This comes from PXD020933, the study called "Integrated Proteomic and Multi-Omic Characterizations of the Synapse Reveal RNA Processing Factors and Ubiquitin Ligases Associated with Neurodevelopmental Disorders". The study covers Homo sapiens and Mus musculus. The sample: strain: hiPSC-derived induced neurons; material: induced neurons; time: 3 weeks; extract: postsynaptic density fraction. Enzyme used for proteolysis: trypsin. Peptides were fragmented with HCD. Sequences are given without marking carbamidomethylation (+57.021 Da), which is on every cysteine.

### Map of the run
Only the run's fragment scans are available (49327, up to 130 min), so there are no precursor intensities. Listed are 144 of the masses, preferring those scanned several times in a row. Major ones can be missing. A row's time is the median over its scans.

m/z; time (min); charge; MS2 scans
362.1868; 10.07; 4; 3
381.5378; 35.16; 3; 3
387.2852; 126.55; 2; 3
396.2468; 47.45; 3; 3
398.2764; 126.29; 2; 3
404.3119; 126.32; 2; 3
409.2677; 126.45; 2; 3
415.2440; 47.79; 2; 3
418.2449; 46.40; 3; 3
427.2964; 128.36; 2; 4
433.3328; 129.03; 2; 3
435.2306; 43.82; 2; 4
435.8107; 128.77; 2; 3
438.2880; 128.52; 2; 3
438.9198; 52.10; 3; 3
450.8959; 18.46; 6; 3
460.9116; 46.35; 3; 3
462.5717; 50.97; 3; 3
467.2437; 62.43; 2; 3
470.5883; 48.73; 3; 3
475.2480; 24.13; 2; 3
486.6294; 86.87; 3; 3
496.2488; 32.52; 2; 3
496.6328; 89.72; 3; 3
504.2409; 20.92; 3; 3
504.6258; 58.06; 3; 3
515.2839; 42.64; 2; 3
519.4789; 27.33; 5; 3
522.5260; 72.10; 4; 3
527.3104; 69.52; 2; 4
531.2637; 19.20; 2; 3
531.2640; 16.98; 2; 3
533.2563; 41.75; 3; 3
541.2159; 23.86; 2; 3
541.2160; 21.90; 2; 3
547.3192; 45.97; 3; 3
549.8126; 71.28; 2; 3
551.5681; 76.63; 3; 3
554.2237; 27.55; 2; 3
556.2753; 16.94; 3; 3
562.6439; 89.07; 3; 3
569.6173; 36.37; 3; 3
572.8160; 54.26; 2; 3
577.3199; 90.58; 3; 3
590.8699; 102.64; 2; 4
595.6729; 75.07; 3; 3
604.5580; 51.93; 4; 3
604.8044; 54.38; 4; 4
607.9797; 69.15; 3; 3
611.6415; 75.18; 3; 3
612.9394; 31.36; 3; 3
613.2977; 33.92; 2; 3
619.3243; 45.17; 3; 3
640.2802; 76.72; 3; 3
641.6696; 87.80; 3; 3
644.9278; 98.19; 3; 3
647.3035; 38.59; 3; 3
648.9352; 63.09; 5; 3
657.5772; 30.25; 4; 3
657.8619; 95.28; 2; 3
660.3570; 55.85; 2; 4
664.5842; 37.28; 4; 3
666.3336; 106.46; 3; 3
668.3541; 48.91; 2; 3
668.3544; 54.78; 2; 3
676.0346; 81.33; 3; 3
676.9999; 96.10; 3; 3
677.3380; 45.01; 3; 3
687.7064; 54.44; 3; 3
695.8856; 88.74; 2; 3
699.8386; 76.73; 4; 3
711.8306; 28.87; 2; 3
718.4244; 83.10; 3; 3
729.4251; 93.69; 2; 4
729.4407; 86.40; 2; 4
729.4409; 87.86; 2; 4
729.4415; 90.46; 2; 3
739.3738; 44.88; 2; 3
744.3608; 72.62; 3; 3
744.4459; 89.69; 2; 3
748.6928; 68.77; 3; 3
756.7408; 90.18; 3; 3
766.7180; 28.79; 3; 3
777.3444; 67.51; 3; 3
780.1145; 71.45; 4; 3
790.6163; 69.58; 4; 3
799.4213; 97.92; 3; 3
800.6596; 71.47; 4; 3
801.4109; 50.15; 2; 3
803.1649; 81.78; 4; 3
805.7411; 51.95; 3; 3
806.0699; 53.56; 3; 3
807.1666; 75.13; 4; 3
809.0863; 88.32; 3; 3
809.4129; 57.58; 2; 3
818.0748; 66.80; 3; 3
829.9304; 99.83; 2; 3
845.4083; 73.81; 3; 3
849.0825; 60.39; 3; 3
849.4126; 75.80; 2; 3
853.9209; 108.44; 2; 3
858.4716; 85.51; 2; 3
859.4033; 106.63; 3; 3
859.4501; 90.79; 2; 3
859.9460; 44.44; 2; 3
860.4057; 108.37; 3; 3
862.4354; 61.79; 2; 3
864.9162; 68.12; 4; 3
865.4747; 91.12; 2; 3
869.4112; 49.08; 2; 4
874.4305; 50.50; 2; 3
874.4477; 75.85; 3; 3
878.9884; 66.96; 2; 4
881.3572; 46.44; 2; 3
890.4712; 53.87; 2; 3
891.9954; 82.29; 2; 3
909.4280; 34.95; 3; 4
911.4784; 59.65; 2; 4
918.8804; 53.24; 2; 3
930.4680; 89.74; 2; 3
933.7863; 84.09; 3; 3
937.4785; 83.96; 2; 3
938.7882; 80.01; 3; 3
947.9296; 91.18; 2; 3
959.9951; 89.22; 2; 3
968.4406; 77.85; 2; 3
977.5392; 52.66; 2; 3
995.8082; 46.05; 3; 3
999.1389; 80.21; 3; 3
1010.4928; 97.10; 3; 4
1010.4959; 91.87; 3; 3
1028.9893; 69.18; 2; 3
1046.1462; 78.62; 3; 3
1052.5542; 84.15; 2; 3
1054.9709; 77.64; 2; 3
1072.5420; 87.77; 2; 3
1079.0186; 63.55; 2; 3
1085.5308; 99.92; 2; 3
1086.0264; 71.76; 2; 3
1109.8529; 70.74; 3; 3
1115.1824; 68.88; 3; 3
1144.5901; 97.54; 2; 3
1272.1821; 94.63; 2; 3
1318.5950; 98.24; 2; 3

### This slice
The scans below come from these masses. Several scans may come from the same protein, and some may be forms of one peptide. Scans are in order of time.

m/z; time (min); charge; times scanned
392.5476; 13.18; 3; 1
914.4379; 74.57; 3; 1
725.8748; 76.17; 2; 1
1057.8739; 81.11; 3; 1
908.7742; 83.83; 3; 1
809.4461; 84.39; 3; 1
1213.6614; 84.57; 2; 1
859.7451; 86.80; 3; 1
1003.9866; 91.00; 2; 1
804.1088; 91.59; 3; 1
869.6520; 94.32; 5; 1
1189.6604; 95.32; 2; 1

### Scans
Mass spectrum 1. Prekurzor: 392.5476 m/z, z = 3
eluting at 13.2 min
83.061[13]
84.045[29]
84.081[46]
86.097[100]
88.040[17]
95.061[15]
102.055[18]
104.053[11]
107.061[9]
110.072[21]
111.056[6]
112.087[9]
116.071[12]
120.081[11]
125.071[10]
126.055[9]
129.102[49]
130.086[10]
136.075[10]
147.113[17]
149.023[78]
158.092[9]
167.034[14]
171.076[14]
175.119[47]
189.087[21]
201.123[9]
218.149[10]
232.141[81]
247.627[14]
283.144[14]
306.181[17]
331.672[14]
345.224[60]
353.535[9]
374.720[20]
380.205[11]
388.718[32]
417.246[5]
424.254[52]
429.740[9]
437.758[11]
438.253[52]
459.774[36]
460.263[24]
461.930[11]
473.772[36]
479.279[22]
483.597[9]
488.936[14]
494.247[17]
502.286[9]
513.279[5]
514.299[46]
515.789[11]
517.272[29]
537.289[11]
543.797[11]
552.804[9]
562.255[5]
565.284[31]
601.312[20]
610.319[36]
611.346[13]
Peak identities:
84.045 → imm. E-H2O
86.097 → imm. L/I
102.055 → imm. E
110.072 → imm. H
112.087 → imm. R-NH3
158.092 → y1-NH3+
175.119 → y1+
247.627 → b4++
283.144 → b5++
306.181 → y5++
331.672 → b6++
417.246 → y3+
494.247 → b4+
514.299 → y4+
537.289 → a5+
565.284 → b5+
611.346 → y5+
Assignment: HRAEAPPLER (confident)

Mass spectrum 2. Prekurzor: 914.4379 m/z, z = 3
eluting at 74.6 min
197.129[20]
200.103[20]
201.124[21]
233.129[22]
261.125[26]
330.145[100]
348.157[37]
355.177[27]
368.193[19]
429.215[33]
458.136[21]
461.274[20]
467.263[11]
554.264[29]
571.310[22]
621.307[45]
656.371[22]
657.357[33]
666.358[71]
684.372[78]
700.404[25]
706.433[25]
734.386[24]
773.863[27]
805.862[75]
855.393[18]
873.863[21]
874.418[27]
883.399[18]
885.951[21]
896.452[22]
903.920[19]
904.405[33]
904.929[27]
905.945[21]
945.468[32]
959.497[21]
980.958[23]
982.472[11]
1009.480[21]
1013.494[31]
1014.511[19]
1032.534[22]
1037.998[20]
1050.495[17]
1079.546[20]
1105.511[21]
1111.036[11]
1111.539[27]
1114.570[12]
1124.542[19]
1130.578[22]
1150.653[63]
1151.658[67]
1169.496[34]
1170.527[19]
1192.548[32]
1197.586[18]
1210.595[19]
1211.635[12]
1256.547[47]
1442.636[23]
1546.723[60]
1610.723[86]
Peak identities:
200.103 → b2+
330.145 → internal-PYS-H2O
348.157 → internal-PYS
355.177 → internal-PAW
368.193 → b4-H2O+
461.274 → y5+
554.264 → b7-NH3+
621.307 → y6+
656.371 → a8+
666.358 → b8-H2O+
684.372 → b8+
734.386 → y7+
773.863 → y14-CH4SO++
805.862 → y14++
855.393 → y15++
1009.480 → y9+
1013.494 → b11-H2O+
1105.511 → y20-NH3++
1130.578 → b12+
1169.496 → y10+
1192.548 → y11-CH4SO+
1210.595 → b13-NH3+
1256.547 → y11+
1442.636 → y12+
1546.723 → y14-CH4SO+
1610.723 → y14+
Assignment: QASVGAGIPYSVPAWSCQM[Oxidation]ICGSGLK isolated at M+1 (fairly confident)

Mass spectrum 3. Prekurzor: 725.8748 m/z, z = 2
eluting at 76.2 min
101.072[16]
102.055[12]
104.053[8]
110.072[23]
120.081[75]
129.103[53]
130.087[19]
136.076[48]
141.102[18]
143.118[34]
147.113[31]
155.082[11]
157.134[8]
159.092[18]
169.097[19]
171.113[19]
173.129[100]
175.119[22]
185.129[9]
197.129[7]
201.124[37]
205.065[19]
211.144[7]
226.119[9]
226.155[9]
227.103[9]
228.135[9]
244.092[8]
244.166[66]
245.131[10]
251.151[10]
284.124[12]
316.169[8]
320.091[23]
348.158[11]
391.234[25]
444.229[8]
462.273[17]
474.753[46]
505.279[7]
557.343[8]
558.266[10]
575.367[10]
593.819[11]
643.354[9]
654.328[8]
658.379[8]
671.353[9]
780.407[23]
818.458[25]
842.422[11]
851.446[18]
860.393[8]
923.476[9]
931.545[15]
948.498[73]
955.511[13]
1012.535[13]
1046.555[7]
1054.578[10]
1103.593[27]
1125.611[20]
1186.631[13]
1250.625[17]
Peak identities:
104.053 → imm. M
120.081 → imm. F
129.103 → y1-H2O+
130.087 → y1-NH3+
147.113 → y1+
159.092 → imm. W
173.129 → a2+
201.124 → b2+
226.155 → y2-H2O+
244.166 → y2+
320.091 → internal-M[Oxidation]GD
348.158 → b3+
391.234 → y3+
462.273 → y4+
818.458 → y7+
931.545 → y8+
1046.555 → y9+
1103.593 → y10+
1186.631 → y11-CH4SO+
1250.625 → y11+
Assignment: TVM[Oxidation]GDLGWIAFPK (confident)
Probable second peptide in the scan: AVGPEITKTDLVPAFQNLMK, charge 3, m/z 724.73; its peaks: b2+ 171.113, b3+ 228.135, y4+ 505.279, y6+ 780.407, y7+ 851.446, y8+ 948.498, b10+ 1012.535, b11+ 1125.611

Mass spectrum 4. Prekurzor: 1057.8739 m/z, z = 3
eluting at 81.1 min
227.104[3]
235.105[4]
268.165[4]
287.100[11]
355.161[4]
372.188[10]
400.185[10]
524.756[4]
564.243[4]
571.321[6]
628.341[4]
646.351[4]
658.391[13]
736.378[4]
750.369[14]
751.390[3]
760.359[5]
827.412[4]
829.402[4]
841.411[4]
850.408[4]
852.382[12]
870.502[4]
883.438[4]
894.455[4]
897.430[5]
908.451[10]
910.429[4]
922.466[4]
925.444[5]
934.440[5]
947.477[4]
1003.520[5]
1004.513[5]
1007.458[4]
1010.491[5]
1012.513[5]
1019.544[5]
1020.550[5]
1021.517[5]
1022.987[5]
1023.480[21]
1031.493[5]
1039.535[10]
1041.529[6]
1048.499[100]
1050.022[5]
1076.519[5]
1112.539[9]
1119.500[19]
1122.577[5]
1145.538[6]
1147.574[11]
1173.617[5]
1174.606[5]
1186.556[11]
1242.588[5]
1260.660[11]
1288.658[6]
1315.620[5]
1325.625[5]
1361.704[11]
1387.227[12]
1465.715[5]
Peak identities:
287.100 → b4+
372.188 → a5+
400.185 → b5+
524.756 → y9++
852.382 → y7+
947.477 → b19-NH3++
1003.520 → b20-H2O++
1048.499 → y9+
1147.574 → y10+
1260.660 → y11+
1361.704 → y12+
Assignment: GGGDLPNSQEALQKLSDVTLVPVSCSELEK isolated at M+1 (tentative)

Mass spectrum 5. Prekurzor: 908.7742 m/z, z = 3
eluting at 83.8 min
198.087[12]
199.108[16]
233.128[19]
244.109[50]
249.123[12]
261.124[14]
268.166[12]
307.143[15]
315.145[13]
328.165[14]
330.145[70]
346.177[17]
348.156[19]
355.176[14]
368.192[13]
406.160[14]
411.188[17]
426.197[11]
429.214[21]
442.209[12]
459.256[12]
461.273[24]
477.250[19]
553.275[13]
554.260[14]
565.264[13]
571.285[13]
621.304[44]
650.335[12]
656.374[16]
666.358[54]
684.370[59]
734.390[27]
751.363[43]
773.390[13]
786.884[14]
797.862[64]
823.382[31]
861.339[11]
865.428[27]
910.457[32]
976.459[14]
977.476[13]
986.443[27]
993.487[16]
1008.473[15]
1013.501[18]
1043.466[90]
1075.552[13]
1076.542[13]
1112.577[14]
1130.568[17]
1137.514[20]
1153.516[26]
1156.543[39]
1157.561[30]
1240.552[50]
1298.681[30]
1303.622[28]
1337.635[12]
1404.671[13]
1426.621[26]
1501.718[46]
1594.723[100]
Peak identities:
233.128 → internal-PY-CO
261.124 → internal-PY
268.166 → internal-GIP
330.145 → internal-PYS-H2O
348.156 → internal-PYS
355.176 → internal-PAW
368.192 → b4-H2O+
426.197 → b5-NH3+
442.209 → internal-PAWS
461.273 → y5+
553.275 → b7-H2O+
554.260 → b7-NH3+
571.285 → b7+
621.304 → y6+
656.374 → a8+
666.358 → b8-H2O+
684.370 → b8+
734.390 → y7+
797.862 → y14++
865.428 → y8+
976.459 → y9-NH3+
993.487 → y9+
1013.501 → b11-H2O+
1112.577 → b12-H2O+
1153.516 → y10+
1240.552 → y11+
1298.681 → b14+
1426.621 → y12+
1594.723 → y14+
Assignment: QASVGAGIPYSVPAWSCQMICGSGLK (fairly confident)
Probable second peptide in the scan: GWAPTFLGYSMQGLCK, charge 2, m/z 908.43; its peaks: b2+ 244.109, y2+ 307.143, b3+ 315.145, y4+ 477.250, y7+ 823.382, y8+ 986.443, y9+ 1043.466, y11+ 1303.622, y12+ 1404.671, y13+ 1501.718

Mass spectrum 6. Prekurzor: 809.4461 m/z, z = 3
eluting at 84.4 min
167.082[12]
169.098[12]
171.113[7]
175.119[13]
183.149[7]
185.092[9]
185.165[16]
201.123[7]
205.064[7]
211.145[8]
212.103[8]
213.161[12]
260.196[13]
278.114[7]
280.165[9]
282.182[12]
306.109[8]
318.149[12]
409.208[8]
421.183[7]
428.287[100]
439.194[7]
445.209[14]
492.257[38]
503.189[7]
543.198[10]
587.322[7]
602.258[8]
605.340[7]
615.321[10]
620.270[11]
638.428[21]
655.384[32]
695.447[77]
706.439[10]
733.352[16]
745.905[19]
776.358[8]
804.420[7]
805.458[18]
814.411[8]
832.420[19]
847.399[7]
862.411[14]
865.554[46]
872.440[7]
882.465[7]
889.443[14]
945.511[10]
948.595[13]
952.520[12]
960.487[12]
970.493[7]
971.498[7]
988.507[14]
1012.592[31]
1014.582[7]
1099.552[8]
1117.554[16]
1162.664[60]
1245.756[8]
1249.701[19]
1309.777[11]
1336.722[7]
Peak identities:
167.082 → internal-PS-H2O
169.098 → internal-PA
171.113 → internal-GI
183.149 → internal-PI-CO
185.092 → internal-PS
185.165 → a2+
201.123 → internal-SI
205.064 → internal-M[Oxidation]G
211.145 → internal-PI
213.161 → b2+
260.196 → y2+
278.114 → internal-SW[Dioxidation]-CO
282.182 → b3-H2O+
306.109 → internal-SW[Dioxidation]
318.149 → internal-IM[Oxidation]G
428.287 → y4+
615.321 → internal-PSIM[Oxidation]GI
638.428 → y6+
655.384 → y13++
695.447 → y7+
733.352 → b6+
814.411 → b7-H2O+
832.420 → b7+
865.554 → y9+
889.443 → b8+
948.595 → y10-CH4SO+
970.493 → b9-H2O+
971.498 → b9-H2O+ 13C
988.507 → b9+
1012.592 → y10+
1099.552 → b10-H2O+
1117.554 → b10+
1245.756 → y13-CH4SO+
Assignment: IVSW[Dioxidation]SQVGVEPSIM[Oxidation]GIGPIPAIK (fairly confident)

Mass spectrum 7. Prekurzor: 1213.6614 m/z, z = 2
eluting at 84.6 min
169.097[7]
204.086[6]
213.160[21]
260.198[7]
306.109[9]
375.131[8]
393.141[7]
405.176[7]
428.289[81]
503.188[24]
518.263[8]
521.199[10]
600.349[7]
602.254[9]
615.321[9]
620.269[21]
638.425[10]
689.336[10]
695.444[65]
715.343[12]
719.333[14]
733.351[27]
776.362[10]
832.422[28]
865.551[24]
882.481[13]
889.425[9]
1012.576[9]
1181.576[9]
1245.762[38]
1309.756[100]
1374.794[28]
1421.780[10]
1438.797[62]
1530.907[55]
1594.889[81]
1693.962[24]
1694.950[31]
Same neutral mass as scan 6, in a different charge state and at about the same time. Shared peaks include that scan's b6+, b7+, y2+, y4+, y6+, y7+, y9+ and y10+.
Peak identities:
169.097 → internal-PA
213.160 → b2+
260.198 → y2+
306.109 → internal-SW[Dioxidation]
375.131 → internal-SW[Dioxidation]S-H2O
393.141 → internal-SW[Dioxidation]S
405.176 → internal-VSW[Dioxidation]
428.289 → y4+
518.263 → b4+
521.199 → internal-SW[Dioxidation]SQ
615.321 → internal-PSIM[Oxidation]GI
638.425 → y6+
695.444 → y7+
715.343 → b6-H2O+
733.351 → b6+
832.422 → b7+
865.551 → y9+
1012.576 → y10+
1245.762 → y13-CH4SO+
1309.756 → y13+
1374.794 → y14-CH4SO+
1421.780 → y14-NH3+
1438.797 → y14+
1594.889 → y16+
1693.962 → y17+
Assignment: IVSW[Dioxidation]SQVGVEPSIM[Oxidation]GIGPIPAIK (fairly confident)

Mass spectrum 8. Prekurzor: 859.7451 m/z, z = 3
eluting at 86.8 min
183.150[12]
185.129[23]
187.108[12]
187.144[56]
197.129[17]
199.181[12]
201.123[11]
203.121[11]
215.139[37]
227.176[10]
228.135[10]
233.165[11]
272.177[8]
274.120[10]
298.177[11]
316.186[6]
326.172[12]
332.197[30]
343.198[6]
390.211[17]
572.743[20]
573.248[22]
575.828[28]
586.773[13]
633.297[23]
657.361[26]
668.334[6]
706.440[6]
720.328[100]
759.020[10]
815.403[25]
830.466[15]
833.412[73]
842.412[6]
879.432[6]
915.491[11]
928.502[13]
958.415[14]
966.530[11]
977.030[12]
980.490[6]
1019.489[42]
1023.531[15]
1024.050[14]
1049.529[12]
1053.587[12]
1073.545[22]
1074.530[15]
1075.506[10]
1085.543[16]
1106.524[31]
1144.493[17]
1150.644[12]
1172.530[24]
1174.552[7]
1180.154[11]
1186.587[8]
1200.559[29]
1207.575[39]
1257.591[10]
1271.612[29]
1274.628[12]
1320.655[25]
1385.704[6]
Peak identities:
203.121 → a2+
390.211 → y4+
633.297 → y6+
720.328 → y7+
815.403 → y8-H2O+
833.412 → y8+
958.415 → b8+
1019.489 → y9+
1106.524 → y10+
1144.493 → b9+
1207.575 → y11+
1320.655 → y12+
Assignment: VMEQNQNNWLLTSWISNEGASR (fairly confident)

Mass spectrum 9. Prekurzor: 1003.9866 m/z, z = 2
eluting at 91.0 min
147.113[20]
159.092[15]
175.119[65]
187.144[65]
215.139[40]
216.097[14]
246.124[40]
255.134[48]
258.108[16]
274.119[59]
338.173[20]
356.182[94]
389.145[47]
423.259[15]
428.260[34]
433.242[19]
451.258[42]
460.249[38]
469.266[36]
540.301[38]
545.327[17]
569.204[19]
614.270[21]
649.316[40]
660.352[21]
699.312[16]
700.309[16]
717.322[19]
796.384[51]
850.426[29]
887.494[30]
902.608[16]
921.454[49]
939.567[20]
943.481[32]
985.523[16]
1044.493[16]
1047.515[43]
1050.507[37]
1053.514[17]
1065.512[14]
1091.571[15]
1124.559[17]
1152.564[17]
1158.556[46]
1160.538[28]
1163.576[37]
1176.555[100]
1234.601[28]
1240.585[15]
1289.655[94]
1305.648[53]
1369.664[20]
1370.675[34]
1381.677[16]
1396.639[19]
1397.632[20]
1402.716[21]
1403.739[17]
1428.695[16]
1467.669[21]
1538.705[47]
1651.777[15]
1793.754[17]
Peak identities:
175.119 → y1+
255.134 → b2+
258.108 → internal-AAD
338.173 → b3-H2O+
356.182 → b3+
451.258 → b4-H2O+
460.249 → y4+
469.266 → b4+
540.301 → b5+
1047.515 → y9-H2O+
1065.512 → y9+
1152.564 → y10+
1396.639 → y12+
1397.632 → y12+ 13C
1467.669 → y13+
1538.705 → y14+
1651.777 → y15+
Assignment: [Delta:H(2)C(2)]-IDTIAADESFTELDLGDR (fairly confident)

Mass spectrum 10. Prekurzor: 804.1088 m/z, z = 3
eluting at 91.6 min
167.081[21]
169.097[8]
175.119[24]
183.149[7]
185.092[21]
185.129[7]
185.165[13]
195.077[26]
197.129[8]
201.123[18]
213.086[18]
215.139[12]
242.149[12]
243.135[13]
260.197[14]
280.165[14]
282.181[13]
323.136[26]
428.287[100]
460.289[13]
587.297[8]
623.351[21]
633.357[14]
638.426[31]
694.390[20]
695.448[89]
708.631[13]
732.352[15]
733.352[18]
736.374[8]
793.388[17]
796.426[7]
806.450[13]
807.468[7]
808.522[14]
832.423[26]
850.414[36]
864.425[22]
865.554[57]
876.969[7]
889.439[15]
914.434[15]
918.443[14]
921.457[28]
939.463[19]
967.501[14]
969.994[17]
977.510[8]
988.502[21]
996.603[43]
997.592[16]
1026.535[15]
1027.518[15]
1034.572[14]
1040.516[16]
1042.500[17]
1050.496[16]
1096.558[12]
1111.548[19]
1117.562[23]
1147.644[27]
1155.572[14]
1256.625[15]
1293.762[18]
Against scan 7, the neutral mass is about 16.00 Da lighter. The peaks in common include scan 7's b6+, b7+, y2+, y4+, y6+, y7+ and y9+. Shifted by that mass: scan 7's y13+ to 1293.762.
Peak identities:
185.165 → a2+
260.197 → y2+
282.181 → b3-H2O+
428.287 → y4+
638.426 → y6+
695.448 → y7+
733.352 → b6+
808.522 → y8+
832.423 → b7+
865.554 → y9+
889.439 → b8+
988.502 → b9+
996.603 → y10+
1117.562 → b10+
1293.762 → y13+
Assignment: IVSW[Dioxidation]SQVGVEPSIMGIGPIPAIK (fairly confident)

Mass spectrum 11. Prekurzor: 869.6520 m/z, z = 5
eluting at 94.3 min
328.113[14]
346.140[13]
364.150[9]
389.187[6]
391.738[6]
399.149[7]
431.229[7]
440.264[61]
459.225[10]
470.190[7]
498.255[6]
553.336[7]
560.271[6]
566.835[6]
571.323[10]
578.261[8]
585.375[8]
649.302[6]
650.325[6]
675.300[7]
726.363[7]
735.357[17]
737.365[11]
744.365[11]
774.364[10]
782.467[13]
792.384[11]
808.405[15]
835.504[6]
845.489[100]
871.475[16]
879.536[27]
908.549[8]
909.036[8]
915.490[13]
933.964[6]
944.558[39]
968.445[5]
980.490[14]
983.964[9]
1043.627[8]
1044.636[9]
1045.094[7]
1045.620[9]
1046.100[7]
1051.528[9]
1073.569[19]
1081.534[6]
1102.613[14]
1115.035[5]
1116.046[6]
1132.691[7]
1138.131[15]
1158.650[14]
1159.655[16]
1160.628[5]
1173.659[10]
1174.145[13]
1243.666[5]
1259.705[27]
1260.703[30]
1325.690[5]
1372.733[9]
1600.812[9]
Peak identities:
328.113 → internal-PDD
389.187 → b4+
391.738 → y6++
399.149 → internal-PDDA
440.264 → y7++
470.190 → internal-PDDAA
566.835 → y10++
735.357 → b14-H2O++
744.365 → b14++
782.467 → y6+
908.549 → y16++
915.490 → y25+++
1045.094 → y18++
1051.528 → b10-CH4SO+
1102.613 → y19++
1138.131 → y20++
1173.659 → y21++
1372.733 → y25++
1600.812 → b15+
Assignment: AM[Oxidation]AVLTDHPYASLTLPDDAAADCLFLRPGLPGVPPFLLHR (fairly confident)

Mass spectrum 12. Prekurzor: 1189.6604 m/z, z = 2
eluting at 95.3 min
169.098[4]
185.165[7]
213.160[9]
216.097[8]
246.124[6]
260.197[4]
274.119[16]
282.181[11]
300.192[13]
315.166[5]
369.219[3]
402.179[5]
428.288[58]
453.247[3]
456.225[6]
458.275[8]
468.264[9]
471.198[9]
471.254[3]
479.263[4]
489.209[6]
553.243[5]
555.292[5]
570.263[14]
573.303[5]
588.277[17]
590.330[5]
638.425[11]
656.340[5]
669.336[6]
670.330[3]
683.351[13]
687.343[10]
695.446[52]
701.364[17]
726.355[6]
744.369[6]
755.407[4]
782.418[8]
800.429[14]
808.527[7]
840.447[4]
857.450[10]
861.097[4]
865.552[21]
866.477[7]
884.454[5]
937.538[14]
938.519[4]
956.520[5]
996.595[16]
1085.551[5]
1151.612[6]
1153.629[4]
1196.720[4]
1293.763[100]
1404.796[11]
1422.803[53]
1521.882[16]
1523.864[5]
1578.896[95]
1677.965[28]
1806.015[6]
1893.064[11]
Against scan 10, this peptide measures about 32.00 Da lighter. Recurring here: that scan's y2+, y4+, y6+, y7+, y8+, y9+, y10+ and y13+. Moved by the same mass: that scan's b6+ to 701.364, b7+ to 800.429, b8+ to 857.450, b9+ to 956.520.
Peak identities:
169.098 → internal-PA
185.165 → a2+
213.160 → b2+
216.097 → internal-SQ
246.124 → internal-SW-CO
260.197 → y2+
274.119 → internal-SW
282.181 → b3-H2O+
300.192 → b3+
315.166 → internal-SQV
402.179 → internal-WSQ
428.288 → y4+
468.264 → b4-H2O+
489.209 → internal-SWSQ
555.292 → b5-H2O+
573.303 → b5+
638.425 → y6+
683.351 → b6-H2O+
695.446 → y7+
701.364 → b6+
782.418 → b7-H2O+
800.429 → b7+
808.527 → y8+
857.450 → b8+
865.552 → y9+
938.519 → b9-H2O+
956.520 → b9+
996.595 → y10+
1196.720 → y12+
1293.763 → y13+
1404.796 → y14-H2O+
1422.803 → y14+
1521.882 → y15+
1578.896 → y16+
1677.965 → y17+
1806.015 → y18+
1893.064 → y19+
Assignment: IVSWSQVGVEPSIMGIGPIPAIK (confident)

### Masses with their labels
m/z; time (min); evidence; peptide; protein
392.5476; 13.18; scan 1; HRAEAPPLER; PRKRA
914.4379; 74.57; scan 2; QASVGAGIPYSVPAWSCQM[Oxidation]ICGSGLK isolated at M+1; ACAT2
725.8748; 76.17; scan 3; TVM[Oxidation]GDLGWIAFPK; EPHA5
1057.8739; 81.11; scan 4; GGGDLPNSQEALQKLSDVTLVPVSCSELEK isolated at M+1 (uncertain); DDAH2, if the peptide is right
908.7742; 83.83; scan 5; QASVGAGIPYSVPAWSCQMICGSGLK; ACAT2
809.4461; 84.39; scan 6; IVSW[Dioxidation]SQVGVEPSIM[Oxidation]GIGPIPAIK; ACAT2
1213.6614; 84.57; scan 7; IVSW[Dioxidation]SQVGVEPSIM[Oxidation]GIGPIPAIK; ACAT2
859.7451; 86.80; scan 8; VMEQNQNNWLLTSWISNEGASR; EPHA5
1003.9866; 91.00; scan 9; [Delta:H(2)C(2)]-IDTIAADESFTELDLGDR; EPHA5
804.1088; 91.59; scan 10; IVSW[Dioxidation]SQVGVEPSIMGIGPIPAIK; ACAT2
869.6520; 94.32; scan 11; AM[Oxidation]AVLTDHPYASLTLPDDAAADCLFLRPGLPGVPPFLLHR; DDAH2
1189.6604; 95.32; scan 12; IVSWSQVGVEPSIMGIGPIPAIK; ACAT2

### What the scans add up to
- Scans 2, 5, 6, 7, 10 and 12: 2 peptides of Acetyl-CoA acetyltransferase, cytosolic (ACAT2, Q9BWD1). These scans cover residues 72-97 and 280-302 of its 397 residues.
- Scans 3, 8 and 9: 3 peptides of Ephrin type-A receptor 5 (EPHA5, P54756). These scans cover residues 68-80, 104-125 and 174-191 of its 1037 residues.